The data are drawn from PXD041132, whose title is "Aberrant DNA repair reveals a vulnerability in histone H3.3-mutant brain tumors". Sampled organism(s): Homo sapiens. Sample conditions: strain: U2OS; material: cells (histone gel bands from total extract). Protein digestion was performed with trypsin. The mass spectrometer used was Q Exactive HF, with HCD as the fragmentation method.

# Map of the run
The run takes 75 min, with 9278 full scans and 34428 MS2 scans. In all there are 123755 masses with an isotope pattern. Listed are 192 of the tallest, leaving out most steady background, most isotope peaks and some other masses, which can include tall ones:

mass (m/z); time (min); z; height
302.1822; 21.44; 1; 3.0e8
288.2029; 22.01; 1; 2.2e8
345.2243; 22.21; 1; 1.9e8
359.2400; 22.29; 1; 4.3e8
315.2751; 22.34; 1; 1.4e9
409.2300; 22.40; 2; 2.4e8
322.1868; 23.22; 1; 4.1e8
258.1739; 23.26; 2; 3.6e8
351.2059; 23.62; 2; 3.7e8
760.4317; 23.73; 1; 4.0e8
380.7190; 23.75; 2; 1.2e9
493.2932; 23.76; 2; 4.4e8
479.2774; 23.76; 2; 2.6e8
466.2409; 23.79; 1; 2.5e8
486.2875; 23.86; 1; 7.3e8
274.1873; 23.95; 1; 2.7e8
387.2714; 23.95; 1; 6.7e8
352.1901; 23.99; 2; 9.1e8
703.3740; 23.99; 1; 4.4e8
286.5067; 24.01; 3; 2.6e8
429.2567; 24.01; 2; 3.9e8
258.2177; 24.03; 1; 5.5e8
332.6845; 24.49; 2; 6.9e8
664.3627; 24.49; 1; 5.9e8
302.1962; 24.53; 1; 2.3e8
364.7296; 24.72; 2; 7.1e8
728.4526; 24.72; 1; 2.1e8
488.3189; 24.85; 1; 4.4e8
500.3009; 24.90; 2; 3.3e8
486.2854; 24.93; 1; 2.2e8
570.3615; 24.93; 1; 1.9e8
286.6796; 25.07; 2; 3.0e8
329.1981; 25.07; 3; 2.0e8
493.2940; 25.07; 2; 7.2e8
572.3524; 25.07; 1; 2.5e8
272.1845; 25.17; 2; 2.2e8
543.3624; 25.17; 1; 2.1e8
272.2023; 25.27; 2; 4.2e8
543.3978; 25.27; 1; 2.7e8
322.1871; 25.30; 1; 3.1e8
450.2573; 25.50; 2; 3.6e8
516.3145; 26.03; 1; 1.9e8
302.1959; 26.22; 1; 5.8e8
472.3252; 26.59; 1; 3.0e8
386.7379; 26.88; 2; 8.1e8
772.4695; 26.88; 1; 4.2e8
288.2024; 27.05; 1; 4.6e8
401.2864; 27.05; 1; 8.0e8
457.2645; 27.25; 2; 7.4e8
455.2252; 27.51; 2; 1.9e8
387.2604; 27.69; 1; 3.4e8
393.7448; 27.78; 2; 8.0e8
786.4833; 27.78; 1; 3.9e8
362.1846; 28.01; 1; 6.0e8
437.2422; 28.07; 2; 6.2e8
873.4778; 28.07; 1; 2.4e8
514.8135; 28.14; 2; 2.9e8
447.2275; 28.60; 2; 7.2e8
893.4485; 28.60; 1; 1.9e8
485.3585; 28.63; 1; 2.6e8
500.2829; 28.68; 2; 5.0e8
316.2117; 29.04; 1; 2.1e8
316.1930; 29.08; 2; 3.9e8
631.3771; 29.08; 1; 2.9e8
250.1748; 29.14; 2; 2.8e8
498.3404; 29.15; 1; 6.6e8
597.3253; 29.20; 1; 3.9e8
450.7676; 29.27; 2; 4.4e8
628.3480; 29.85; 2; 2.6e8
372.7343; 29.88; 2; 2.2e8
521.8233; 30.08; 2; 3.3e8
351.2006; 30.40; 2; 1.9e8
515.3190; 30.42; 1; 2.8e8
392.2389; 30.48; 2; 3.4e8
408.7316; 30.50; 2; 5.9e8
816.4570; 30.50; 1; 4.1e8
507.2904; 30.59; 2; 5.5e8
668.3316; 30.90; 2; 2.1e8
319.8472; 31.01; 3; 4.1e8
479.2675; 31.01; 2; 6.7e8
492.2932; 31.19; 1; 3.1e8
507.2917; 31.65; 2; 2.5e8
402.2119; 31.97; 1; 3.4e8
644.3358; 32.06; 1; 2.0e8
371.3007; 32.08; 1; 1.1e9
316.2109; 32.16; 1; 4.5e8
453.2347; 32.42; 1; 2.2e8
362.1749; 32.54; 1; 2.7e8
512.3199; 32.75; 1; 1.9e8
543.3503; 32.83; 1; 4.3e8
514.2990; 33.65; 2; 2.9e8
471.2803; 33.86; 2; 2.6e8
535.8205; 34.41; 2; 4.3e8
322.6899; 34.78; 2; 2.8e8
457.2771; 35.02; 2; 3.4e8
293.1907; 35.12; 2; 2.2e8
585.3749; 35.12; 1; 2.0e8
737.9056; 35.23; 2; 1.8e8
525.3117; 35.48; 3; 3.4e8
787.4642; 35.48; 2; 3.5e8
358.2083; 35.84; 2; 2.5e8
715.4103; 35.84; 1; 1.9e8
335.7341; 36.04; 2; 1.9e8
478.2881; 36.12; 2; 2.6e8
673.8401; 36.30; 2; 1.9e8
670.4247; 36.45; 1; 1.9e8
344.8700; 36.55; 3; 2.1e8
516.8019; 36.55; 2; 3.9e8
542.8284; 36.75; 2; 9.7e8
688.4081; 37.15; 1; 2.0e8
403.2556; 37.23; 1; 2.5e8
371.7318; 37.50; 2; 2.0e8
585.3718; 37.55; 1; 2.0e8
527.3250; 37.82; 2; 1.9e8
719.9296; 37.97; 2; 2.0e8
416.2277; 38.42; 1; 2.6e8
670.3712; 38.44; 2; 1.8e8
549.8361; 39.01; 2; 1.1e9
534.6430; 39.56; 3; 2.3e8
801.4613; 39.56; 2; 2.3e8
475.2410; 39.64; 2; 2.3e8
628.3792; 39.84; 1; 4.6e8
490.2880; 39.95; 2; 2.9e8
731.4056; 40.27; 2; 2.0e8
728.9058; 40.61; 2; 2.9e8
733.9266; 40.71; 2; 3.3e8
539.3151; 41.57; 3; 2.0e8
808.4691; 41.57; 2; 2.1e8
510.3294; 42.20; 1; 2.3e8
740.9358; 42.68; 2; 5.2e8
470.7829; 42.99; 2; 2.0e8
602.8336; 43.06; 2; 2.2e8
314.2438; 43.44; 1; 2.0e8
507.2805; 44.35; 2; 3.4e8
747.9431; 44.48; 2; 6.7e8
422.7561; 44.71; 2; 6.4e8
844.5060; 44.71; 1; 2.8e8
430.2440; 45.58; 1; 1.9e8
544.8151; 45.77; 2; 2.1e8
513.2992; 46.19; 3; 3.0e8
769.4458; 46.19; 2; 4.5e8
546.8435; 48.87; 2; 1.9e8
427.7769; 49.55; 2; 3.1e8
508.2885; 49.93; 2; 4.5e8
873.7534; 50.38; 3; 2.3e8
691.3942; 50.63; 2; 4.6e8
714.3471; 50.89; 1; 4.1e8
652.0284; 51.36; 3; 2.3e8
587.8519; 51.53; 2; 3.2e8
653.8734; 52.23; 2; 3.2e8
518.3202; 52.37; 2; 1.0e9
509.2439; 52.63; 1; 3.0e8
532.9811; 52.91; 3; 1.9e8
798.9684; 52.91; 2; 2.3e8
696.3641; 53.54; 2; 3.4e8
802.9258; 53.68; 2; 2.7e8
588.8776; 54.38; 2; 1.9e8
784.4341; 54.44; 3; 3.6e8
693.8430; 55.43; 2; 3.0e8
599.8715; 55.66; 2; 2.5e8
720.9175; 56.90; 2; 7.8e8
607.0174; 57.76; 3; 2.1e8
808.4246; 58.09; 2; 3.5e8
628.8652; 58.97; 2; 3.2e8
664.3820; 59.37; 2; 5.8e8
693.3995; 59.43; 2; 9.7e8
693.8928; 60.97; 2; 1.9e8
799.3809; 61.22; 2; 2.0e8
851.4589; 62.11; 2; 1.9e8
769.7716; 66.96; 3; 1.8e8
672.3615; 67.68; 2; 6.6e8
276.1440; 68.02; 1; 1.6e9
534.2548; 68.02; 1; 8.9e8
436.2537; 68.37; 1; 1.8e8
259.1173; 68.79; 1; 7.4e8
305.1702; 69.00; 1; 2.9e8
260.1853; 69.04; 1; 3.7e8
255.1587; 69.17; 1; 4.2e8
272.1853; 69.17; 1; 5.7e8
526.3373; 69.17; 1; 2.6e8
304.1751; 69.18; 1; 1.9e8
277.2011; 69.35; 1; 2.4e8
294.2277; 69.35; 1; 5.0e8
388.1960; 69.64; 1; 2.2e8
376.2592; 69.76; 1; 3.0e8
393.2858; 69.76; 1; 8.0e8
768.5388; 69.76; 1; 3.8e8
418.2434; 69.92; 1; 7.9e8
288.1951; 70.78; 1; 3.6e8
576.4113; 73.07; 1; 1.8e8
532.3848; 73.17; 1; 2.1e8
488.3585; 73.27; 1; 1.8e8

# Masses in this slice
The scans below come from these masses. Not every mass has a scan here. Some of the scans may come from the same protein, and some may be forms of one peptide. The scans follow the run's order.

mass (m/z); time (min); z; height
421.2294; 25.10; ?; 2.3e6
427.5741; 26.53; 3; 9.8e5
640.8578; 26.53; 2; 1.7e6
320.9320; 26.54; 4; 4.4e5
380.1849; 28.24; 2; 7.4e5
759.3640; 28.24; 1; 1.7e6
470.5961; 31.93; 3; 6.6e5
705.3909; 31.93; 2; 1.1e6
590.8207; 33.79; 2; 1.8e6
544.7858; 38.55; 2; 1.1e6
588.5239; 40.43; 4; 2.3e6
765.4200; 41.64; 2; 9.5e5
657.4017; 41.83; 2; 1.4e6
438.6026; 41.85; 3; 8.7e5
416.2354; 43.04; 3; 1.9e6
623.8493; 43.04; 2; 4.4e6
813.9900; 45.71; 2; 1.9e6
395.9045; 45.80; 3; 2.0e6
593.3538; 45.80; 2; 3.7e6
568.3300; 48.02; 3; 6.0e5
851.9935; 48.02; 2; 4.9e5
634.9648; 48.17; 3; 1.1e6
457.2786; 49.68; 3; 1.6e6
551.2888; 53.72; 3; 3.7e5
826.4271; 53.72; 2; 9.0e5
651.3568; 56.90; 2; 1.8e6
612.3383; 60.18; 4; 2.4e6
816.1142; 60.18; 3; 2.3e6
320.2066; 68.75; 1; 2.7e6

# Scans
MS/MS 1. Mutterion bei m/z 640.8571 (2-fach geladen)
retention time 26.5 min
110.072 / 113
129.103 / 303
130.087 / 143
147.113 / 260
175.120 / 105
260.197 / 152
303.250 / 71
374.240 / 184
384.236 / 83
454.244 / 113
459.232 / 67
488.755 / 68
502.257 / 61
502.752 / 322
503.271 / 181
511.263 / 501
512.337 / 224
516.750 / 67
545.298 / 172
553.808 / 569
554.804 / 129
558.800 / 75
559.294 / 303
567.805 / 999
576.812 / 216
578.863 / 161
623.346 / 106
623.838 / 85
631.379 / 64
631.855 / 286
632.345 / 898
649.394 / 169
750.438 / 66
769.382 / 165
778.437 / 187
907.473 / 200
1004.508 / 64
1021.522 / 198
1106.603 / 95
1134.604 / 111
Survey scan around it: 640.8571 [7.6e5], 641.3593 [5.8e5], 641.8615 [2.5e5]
Assignments: 110.072 H immonium, 129.103 y1-18, 130.087 y1-17, 147.113 y1, 260.197 y2, 374.240 y3, 384.236 b3, 454.244 b7(2+), 502.257 b8-18(2+), 502.752 b8-17(2+), 511.263 b8(2+), 512.337 b4, 553.808 y9-18(2+), 558.800 b9-18(2+), 559.294 b9-17(2+), 567.805 b9(2+), 631.379 b5-18, 631.855 prec-18(2+), 632.345 prec-17(2+), 649.394 b5, 750.438 a6, 769.382 y6, 778.437 b6, 907.473 b7, 1021.522 b8, 1106.603 y9-18, 1134.604 b9
Potential peptides:
  RLNKHEENLK (confidence 99%)
Protein: Large ribosomal subunit protein uL29 (RPL35, P42766)

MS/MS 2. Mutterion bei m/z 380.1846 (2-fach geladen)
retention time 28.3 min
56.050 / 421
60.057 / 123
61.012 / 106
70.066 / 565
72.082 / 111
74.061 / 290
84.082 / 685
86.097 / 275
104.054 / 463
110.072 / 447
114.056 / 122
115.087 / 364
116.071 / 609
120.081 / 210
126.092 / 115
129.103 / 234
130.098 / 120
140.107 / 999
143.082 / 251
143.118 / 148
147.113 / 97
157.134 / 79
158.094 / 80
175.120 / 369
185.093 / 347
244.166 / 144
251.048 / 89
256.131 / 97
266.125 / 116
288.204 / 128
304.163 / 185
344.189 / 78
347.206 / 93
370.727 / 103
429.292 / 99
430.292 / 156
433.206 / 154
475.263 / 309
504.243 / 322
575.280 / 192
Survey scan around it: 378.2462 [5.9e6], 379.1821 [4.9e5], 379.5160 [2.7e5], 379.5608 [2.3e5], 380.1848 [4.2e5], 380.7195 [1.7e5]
Assignments: 114.056 b1, 158.094 y1-17, 175.120 y1, 185.093 b2, 256.131 b3, 304.163 y2, 433.206 y3, 504.243 y4, 575.280 y5
Potential peptides:
  (+42.01)-AAAAEER (confidence 99%)
Protein: F-box only protein 28 (FBXO28, Q9NVF7) (or a close relative)

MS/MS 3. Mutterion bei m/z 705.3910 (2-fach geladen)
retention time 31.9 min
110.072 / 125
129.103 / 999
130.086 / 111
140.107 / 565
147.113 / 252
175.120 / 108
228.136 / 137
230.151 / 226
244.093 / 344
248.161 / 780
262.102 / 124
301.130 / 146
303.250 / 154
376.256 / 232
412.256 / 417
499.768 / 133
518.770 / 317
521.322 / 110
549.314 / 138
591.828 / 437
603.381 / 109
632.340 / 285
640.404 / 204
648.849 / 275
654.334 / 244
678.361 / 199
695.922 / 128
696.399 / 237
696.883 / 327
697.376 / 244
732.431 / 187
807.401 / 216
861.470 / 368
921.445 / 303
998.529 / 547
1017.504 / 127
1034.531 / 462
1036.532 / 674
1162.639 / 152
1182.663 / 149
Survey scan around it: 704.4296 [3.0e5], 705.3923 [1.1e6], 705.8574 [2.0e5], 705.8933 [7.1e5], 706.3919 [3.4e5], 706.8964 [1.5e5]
Assignments: 110.072 H immonium, 129.103 y1-18, 130.086 y1-17, 147.113 y1, 228.136 b2, 230.151 y2-18, 244.093 internal-EN, 248.161 y2, 376.256 y3, 412.256 b3, 499.768 y8(2+), 521.322 a4, 549.314 b4, 591.828 y9(2+), 603.381 y5, 632.340 b10(2+), 648.849 y10(2+), 678.361 b5, 696.883 prec-17(2+), 732.431 y6, 807.401 b6, 861.470 y7, 921.445 b7, 998.529 y8, 1017.504 b8-17, 1034.531 b8
Potential peptides:
  LNK(+56.03)HEENLKTK (confidence 90%)
Protein: Large ribosomal subunit protein uL29 (RPL35, P42766)

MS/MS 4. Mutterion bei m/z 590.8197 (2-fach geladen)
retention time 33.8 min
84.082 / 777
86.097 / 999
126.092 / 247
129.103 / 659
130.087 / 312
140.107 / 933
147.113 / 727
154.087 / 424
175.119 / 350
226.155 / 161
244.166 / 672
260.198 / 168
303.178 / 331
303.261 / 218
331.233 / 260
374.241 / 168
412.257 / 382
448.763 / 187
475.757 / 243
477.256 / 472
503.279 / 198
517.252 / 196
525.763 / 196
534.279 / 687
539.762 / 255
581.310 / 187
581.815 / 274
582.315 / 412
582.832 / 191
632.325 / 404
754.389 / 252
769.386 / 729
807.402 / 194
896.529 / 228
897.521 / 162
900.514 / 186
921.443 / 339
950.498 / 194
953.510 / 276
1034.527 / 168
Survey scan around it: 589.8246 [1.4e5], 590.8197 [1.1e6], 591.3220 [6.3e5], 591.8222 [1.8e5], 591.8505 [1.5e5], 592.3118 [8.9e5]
Against scan 3, this peptide measures about 229.14 Da lighter. Recurring here: scan 3's b3, b6, b7, b8 and y1. Shifted by that mass, divided by the ion's charge: that scan's y5 to 374.241 (y3 here), y6 to 503.279 (y4 here), y7 to 632.325 (y5 here), y8 to 769.386 (y6 here), y9(2+) to 477.256 (y7(2+) here).
Assignments: 84.082 K-17 immonium, 86.097 L/I immonium, 129.103 y1-18, 130.087 y1-17, 147.113 y1, 260.198 y2, 374.241 y3, 412.257 b3, 477.256 y7(2+), 503.279 y4, 525.763 y8-17(2+), 534.279 y8(2+), 581.815 prec-18(2+), 632.325 y5, 769.386 y6, 807.402 b6, 921.443 b7, 953.510 y7, 1034.527 b8
Potential peptides:
  LNK(+56.03)HEENLK (confidence 90%)
Protein: Large ribosomal subunit protein uL29 (RPL35, P42766)

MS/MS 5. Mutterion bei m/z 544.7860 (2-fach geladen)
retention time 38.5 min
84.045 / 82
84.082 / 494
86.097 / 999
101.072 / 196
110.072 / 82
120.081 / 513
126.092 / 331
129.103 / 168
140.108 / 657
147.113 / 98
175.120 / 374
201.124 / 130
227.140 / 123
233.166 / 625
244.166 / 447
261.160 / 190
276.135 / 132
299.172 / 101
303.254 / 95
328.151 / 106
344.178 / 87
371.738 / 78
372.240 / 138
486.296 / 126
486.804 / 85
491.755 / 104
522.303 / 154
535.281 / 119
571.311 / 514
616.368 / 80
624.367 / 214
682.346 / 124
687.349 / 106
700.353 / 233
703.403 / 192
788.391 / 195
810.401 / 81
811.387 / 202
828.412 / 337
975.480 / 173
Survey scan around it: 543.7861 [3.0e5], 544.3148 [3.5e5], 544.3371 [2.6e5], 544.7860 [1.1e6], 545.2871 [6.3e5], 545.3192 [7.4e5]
Assignments: 84.045 E-18 immonium, 84.082 K-17 immonium, 86.097 L/I immonium, 101.072 Q immonium, 120.081 F immonium, 129.103 y1-18, 147.113 y1, 227.140 y2-17, 233.166 a2, 244.166 y2, 261.160 b2, 276.135 internal-FQ, 328.151 internal-EPT, 571.311 y5, 682.346 y6-18, 700.353 y6, 810.401 y7-18, 811.387 y7-17, 828.412 y7, 975.480 y8
Potential peptides:
  IFQEPTEPK (confidence 99%)
Protein: Ribonucleoside-diphosphate reductase subunit M2 (RRM2, P31350)

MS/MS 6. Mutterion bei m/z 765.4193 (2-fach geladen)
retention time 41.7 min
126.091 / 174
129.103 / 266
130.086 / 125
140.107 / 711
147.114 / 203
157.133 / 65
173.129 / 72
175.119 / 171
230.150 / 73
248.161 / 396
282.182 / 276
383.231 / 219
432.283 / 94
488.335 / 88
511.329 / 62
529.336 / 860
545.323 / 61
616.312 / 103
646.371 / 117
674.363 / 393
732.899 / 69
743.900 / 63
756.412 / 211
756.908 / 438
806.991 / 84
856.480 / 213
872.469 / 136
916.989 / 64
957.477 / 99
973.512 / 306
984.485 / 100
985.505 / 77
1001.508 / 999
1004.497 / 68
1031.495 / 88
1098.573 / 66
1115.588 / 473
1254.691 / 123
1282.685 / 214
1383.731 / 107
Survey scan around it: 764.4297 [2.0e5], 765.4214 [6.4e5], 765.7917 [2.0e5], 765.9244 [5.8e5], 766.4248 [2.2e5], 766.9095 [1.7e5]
Assignments: 129.103 y1-18, 130.086 y1-17, 147.114 y1, 230.150 y2-18, 248.161 y2, 282.182 internal-PK(+56.03), 383.231 internal-PK(+56.03)T, 432.283 y3, 511.329 y4-18, 529.336 y4, 545.323 b4, 646.371 a5, 674.363 b5, 756.412 prec-18(2+), 756.908 prec-17(2+), 856.480 y7, 872.469 b7, 973.512 a8, 984.485 b8-17, 1001.508 b8, 1098.573 b9, 1254.691 a10, 1282.685 b10, 1383.731 b11
Potential peptides:
  RIFQEPTEPK(+56.03)TK (confidence 90%)
Protein: Ribonucleoside-diphosphate reductase subunit M2 (RRM2, P31350)

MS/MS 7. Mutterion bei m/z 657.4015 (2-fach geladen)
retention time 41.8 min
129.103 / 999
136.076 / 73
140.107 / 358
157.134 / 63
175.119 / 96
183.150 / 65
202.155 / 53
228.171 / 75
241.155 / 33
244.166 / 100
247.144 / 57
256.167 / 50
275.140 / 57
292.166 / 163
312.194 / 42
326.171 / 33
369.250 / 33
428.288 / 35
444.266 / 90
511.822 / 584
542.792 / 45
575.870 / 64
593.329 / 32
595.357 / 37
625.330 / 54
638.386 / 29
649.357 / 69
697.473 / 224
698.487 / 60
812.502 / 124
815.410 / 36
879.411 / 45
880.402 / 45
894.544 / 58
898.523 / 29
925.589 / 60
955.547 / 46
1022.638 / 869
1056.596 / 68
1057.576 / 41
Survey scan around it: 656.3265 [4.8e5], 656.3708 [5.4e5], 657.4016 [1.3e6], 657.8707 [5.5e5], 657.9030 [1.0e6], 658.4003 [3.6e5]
Assignments: 129.103 y1-18, 136.076 Y immonium, 275.140 b2-17, 292.166 b2, 326.171 internal-PLD, 428.288 y3, 511.822 y8(2+), 575.870 y9(2+), 595.357 internal-PLDLR, 697.473 y5, 812.502 y6, 925.589 y7, 1022.638 y8
Potential peptides:
  YKPLDLRPK(+56.03)K (confidence 85%)
  another sequence or form (confidence 15%)
Protein: Large ribosomal subunit protein uL29 (RPL35, P42766)

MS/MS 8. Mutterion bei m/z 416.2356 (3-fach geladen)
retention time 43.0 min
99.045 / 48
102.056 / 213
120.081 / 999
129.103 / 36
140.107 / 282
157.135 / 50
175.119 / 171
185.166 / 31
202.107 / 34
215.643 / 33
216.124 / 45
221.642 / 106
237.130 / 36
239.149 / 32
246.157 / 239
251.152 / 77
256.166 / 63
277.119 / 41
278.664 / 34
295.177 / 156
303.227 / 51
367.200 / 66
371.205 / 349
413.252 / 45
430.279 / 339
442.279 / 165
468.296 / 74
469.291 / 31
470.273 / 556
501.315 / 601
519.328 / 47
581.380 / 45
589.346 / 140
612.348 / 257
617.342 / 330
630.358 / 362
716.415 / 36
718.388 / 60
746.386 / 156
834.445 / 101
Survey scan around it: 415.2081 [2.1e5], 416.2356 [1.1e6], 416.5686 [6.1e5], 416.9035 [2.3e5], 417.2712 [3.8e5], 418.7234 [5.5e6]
Assignments: 102.056 E immonium, 120.081 F immonium, 175.119 y1, 215.643 y3(2+), 239.149 b2-17, 246.157 y2, 256.166 internal-AK(+56.03), 277.119 internal-FE, 371.205 b3, 413.252 y3-17, 430.279 y3, 442.279 a4, 470.273 b4, 501.315 y4, 589.346 a5, 612.348 y5-18, 617.342 b5, 630.358 y5, 718.388 a6, 746.386 b6
Potential peptides:
  VRDVFEAK(+56.03)AR (confidence 90%)
Protein: Inosine-5'-monophosphate dehydrogenase 2 (IMPDH2, P12268)

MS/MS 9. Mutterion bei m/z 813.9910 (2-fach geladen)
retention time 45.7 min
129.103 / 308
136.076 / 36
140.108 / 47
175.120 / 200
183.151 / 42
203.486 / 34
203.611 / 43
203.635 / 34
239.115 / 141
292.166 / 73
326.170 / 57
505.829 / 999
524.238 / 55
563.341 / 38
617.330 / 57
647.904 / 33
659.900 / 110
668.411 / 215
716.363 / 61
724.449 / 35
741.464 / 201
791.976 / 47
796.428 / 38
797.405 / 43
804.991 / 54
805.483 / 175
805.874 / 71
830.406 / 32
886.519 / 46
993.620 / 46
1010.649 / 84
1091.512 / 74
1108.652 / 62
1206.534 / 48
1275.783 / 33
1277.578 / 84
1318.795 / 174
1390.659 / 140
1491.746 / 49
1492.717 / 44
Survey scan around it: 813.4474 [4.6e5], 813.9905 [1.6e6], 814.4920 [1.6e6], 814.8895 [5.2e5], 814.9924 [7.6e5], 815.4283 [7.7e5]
Assignments: 136.076 Y immonium, 175.120 y1, 292.166 b2, 326.170 internal-PLD, 505.829 y7(2+), 563.341 y8(2+), 617.330 b5, 659.900 y10-17(2+), 668.411 y10(2+), 741.464 y5, 804.991 prec-18(2+), 805.483 prec-17(2+), 886.519 b7, 993.620 y7-17, 1010.649 y7, 1108.652 y8-17, 1318.795 y10-17
Potential peptides:
  YKPLDLRPK(+56.03)K(+56.03)TR (confidence 40%)
  another sequence or form (confidence 60%)
Protein: Large ribosomal subunit protein uL29 (RPL35, P42766), if the peptide is right

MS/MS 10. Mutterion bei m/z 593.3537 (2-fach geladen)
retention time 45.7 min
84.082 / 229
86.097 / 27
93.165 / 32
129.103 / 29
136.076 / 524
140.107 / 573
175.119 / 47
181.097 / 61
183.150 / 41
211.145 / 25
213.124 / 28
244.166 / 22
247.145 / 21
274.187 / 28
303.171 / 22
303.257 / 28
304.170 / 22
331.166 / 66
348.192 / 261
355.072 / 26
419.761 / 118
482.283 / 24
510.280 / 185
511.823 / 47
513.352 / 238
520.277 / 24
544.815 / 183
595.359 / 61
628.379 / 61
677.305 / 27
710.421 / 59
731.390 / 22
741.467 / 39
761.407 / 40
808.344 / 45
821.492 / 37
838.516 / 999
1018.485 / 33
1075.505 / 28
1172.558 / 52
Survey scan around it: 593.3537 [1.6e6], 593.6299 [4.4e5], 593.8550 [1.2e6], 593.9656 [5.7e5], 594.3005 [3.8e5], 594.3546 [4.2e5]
Assignments: 84.082 K-17 immonium, 86.097 L/I immonium, 129.103 y1-18, 136.076 Y immonium, 183.150 internal-PL-28, 211.145 internal-PL, 244.166 y2, 331.166 b2-17, 348.192 b2, 419.761 y7(2+), 511.823 y8(2+), 513.352 y4, 595.359 internal-PLDLR, 628.379 y5, 741.467 y6, 821.492 y7-17, 838.516 y7
Potential peptides:
  YK(+56.03)PLDLRPK (confidence 90%)
Protein: Large ribosomal subunit protein uL29 (RPL35, P42766)

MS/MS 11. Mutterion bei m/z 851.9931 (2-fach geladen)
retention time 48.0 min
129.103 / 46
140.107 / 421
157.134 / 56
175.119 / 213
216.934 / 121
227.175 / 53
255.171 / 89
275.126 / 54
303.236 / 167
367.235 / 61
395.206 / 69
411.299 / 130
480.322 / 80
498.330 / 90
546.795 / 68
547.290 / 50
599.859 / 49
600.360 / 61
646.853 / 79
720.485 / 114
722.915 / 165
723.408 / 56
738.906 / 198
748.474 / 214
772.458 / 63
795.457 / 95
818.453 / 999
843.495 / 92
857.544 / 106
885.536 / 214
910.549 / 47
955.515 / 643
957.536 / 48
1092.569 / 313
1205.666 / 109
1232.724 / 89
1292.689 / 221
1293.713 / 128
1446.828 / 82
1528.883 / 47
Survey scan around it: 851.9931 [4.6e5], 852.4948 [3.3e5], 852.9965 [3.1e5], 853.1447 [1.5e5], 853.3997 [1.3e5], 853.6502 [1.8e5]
Assignments: 175.119 y1, 227.175 b2, 275.126 internal-HH, 395.206 y3, 411.299 b3, 480.322 b4-18, 498.330 b4, 546.795 y9(2+), 646.853 y11(2+), 720.485 a6, 738.906 y12(2+), 748.474 b6, 795.457 y13(2+), 818.453 y7, 857.544 a7, 885.536 b7, 955.515 y8, 1092.569 y9, 1205.666 y10, 1292.689 y11, 1528.883 b13
Potential peptides:
  ILK(+56.03)SLHHPNIVGYR (confidence 90%)
Protein: Lymphokine-activated killer T-cell-originated protein kinase (PBK, Q96KB5)

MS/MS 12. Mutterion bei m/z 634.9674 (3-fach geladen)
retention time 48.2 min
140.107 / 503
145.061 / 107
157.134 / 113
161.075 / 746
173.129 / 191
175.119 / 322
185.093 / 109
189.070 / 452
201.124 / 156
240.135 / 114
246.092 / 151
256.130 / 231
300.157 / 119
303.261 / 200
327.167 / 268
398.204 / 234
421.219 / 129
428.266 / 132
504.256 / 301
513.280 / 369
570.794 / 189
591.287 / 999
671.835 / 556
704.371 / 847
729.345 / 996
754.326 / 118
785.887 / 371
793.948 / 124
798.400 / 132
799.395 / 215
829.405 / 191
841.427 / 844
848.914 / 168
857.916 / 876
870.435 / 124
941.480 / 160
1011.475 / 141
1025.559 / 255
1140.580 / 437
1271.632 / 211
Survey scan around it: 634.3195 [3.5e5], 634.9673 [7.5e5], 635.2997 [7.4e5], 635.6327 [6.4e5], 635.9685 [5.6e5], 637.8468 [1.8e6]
Assignments: 145.061 internal-GS, 161.075 a2, 173.129 internal-SL-28, 175.119 y1, 189.070 b2, 201.124 internal-SL, 246.092 b3, 300.157 internal-DK(+56.03), 421.219 y7(2+), 504.256 y4, 513.280 y8(2+), 570.794 y9(2+), 591.287 y5, 671.835 y11(2+), 704.371 y6, 729.345 y12(2+), 785.887 y13(2+), 829.405 y14(2+), 841.427 y7, 848.914 y15-18(2+), 857.916 y15(2+), 1025.559 y8, 1140.580 y9, 1271.632 y10
Potential peptides:
  GMGSLDAMDK(+56.03)HLSSQNR (confidence 90%)
Protein: Inosine-5'-monophosphate dehydrogenase 2 (IMPDH2, P12268)

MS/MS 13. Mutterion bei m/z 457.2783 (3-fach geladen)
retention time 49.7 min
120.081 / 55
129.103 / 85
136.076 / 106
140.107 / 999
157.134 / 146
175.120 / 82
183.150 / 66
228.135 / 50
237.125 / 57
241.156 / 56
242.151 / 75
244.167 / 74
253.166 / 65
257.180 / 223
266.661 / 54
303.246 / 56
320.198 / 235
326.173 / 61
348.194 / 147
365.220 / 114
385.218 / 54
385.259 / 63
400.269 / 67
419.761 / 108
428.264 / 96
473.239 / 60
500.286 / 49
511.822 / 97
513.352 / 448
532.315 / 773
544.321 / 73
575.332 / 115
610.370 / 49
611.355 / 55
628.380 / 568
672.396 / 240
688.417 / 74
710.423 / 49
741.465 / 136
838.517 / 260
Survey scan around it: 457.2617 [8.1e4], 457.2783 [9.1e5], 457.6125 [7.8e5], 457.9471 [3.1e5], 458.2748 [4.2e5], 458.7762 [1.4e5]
Against scan 10, this peptide measures about 184.12 Da heavier. Shared peaks include that scan's y2, y4, y5, y6, y7, y7(2+) and y8(2+). Moved by the same mass: that scan's b2 to 532.315 (b3 here).
Assignments: 129.103 y1-18, 136.076 Y immonium, 157.134 a1, 244.167 y2, 257.180 y4(2+), 266.661 b3(2+), 320.198 a2, 326.173 internal-PLD, 348.194 b2, 385.218 internal-DLR, 400.269 y3, 419.761 y7(2+), 511.822 y8(2+), 513.352 y4, 532.315 b3, 610.370 y5-18, 611.355 b4-18, 628.380 y5, 741.465 y6, 838.517 y7
Potential peptides:
  K(+56.03)YK(+56.03)PLDLRPK (confidence 80%)
  (+56.03)-KYK(+56.03)PLDLRPK (confidence 10%)
The peaks do not settle the modification site.
Protein: Large ribosomal subunit protein uL29 (RPL35, P42766)

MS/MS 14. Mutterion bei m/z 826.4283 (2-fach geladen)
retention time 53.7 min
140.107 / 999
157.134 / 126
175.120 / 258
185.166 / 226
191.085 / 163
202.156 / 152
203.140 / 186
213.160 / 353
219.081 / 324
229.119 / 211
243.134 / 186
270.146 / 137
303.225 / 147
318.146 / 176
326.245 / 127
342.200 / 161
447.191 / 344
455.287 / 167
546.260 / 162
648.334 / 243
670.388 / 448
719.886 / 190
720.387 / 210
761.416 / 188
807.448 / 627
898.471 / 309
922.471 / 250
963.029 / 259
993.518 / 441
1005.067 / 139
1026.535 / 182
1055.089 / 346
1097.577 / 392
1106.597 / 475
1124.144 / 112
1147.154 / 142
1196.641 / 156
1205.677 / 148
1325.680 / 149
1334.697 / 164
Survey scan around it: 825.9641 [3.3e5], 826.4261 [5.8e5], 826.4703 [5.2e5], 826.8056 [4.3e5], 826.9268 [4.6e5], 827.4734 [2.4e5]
Assignments: 175.120 y1, 191.085 a2, 219.081 b2, 318.146 b3, 342.200 internal-EVL, 447.191 b4, 546.260 b5, 670.388 y6, 807.448 y7, 922.471 y8, 993.518 y9, 1106.597 y10, 1205.677 y11, 1334.697 y12
Potential peptides:
  SMVEVLADHPGELVR (confidence 99%)
Protein: Runt-related transcription factor 1 (RUNX1, Q01196)
Probably mixed in: LVLEVAQHLGESTVR, charge 2, m/z 825.96; its peaks: 213.160 b2, 326.245 b3, 455.287 b4, 648.334 y6, 761.416 y7, 898.471 y8, 1026.535 y9, 1097.577 y10, 1196.641 y11, 1325.680 y12

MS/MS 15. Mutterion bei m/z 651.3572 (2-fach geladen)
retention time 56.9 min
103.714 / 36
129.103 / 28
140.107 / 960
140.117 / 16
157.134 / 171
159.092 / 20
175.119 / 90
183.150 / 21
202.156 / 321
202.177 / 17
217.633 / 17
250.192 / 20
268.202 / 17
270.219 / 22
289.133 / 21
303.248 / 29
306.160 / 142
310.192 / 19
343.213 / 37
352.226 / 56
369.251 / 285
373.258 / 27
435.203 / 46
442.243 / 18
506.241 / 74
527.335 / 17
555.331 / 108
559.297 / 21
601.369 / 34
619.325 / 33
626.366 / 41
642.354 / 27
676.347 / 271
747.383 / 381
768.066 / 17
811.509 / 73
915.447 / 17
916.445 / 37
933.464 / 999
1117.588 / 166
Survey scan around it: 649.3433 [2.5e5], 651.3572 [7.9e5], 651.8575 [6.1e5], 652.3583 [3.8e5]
Assignments: 157.134 a1, 159.092 W immonium, 175.119 y1, 289.133 y2-17, 306.160 y2, 352.226 b2-17, 369.251 b2, 435.203 y3, 442.243 internal-K(+56.03)WA, 506.241 y4, 527.335 a3, 555.331 b3, 559.297 y9(2+), 619.325 y5, 626.366 b4, 642.354 prec-18(2+), 676.347 y6, 747.383 y7, 915.447 y8-18, 916.445 y8-17, 933.464 y8, 1117.588 y9
Potential peptides:
  K(+56.03)K(+56.03)WAGLAEMR (confidence 80%)
  (+56.03)-KK(+56.03)WAGLAEMR (confidence 10%)
The peaks do not settle the modification site.
Protein: Ubiquitin thioesterase otulin (OTULIN, Q96BN8)

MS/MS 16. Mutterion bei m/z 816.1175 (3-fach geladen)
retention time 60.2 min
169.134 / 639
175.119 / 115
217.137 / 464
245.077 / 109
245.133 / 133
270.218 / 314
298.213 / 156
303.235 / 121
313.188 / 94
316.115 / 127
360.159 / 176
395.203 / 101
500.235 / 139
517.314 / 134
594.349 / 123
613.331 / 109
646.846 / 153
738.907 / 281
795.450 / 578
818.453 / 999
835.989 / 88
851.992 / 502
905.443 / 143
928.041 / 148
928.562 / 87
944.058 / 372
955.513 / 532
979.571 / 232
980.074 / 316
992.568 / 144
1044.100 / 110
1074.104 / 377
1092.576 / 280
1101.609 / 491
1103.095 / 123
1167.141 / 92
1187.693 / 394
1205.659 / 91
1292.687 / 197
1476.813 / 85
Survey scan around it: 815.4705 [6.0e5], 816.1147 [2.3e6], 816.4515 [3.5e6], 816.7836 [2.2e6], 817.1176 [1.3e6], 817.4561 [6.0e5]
Against scan 11, the neutral mass is about 743.36 Da heavier. Recurring here: scan 11's y7, y8, y9, y10, y11, y11(2+), y12(2+) and y13(2+).
Assignments: 175.119 y1, 217.137 a2, 245.077 internal-DE, 245.133 b2, 270.218 internal-K(+56.03)I-28, 298.213 internal-K(+56.03)I, 316.115 internal-DEA, 360.159 b3, 395.203 y3, 500.235 internal-DEAK(+56.03), 646.846 y11(2+), 738.907 y12(2+), 795.450 y13(2+), 818.453 y7, 851.992 y14(2+), 944.058 y15(2+), 955.513 y8, 979.571 y16(2+), 980.074 y16(2+) M+1, 1044.100 y17(2+), 1092.576 y9, 1101.609 y18(2+), 1167.141 y19(2+), 1205.659 y10, 1292.687 y11, 1476.813 y12
Potential peptides:
  LMDEAK(+56.03)ILK(+56.03)SLHHPNIVGYR (confidence 90%)
Protein: Lymphokine-activated killer T-cell-originated protein kinase (PBK, Q96KB5)

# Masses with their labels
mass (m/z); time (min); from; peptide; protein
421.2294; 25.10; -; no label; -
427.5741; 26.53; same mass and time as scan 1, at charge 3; RLNKHEENLK; RPL35
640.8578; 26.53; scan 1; RLNKHEENLK; RPL35
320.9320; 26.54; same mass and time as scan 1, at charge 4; RLNKHEENLK; RPL35
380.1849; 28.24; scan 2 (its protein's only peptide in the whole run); (+42.01)-AAAAEER; FBXO28 (or a close relative) (rests on one peptide)
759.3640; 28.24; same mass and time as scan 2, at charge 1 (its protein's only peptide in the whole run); (+42.01)-AAAAEER; FBXO28 (or a close relative) (rests on one peptide)
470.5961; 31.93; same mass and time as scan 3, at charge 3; LNK(+56.03)HEENLKTK; RPL35
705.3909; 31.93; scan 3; LNK(+56.03)HEENLKTK; RPL35
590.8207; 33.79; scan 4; LNK(+56.03)HEENLK; RPL35
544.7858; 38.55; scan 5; IFQEPTEPK; RRM2
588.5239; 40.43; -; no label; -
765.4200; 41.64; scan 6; RIFQEPTEPK(+56.03)TK; RRM2
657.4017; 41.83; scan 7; YKPLDLRPK(+56.03)K; RPL35
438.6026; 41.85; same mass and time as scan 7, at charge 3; YKPLDLRPK(+56.03)K; RPL35
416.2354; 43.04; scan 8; VRDVFEAK(+56.03)AR; IMPDH2
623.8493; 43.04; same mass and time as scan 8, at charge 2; VRDVFEAK(+56.03)AR; IMPDH2
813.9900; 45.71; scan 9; YKPLDLRPK(+56.03)K(+56.03)TR (only a guess); RPL35, if the peptide is right
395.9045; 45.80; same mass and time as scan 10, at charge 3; YK(+56.03)PLDLRPK; RPL35
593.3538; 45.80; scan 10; YK(+56.03)PLDLRPK; RPL35
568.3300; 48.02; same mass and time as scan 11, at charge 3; ILK(+56.03)SLHHPNIVGYR; PBK
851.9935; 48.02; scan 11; ILK(+56.03)SLHHPNIVGYR; PBK
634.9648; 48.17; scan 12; GMGSLDAMDK(+56.03)HLSSQNR; IMPDH2
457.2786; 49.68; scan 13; K(+56.03)YK(+56.03)PLDLRPK (site uncertain); RPL35
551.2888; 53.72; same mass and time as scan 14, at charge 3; SMVEVLADHPGELVR; RUNX1
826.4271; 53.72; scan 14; SMVEVLADHPGELVR; RUNX1
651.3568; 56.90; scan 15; K(+56.03)K(+56.03)WAGLAEMR (site uncertain); OTULIN
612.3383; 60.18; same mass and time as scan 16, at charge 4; LMDEAK(+56.03)ILK(+56.03)SLHHPNIVGYR; PBK
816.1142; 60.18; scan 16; LMDEAK(+56.03)ILK(+56.03)SLHHPNIVGYR; PBK
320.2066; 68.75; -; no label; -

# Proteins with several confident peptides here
- Scans 1, 3, 4, 7, 10 and 13: 6 peptides of Large ribosomal subunit protein uL29 (RPL35, P42766). These scans cover residues 77-87 and 94-105 of its 123 residues. Scan 9 may belong here too.
- Scans 5 and 6: 2 peptides of Ribonucleoside-diphosphate reductase subunit M2 (RRM2, P31350). These scans cover residues 50-61 of its 389 residues.
- Scans 8 and 12: 2 peptides of Inosine-5'-monophosphate dehydrogenase 2 (IMPDH2, P12268). These scans cover residues 127-136 and 413-429 of its 514 residues.
- Scans 11 and 16: 2 peptides of Lymphokine-activated killer T-cell-originated protein kinase (PBK, Q96KB5). These scans cover residues 82-101 of its 322 residues.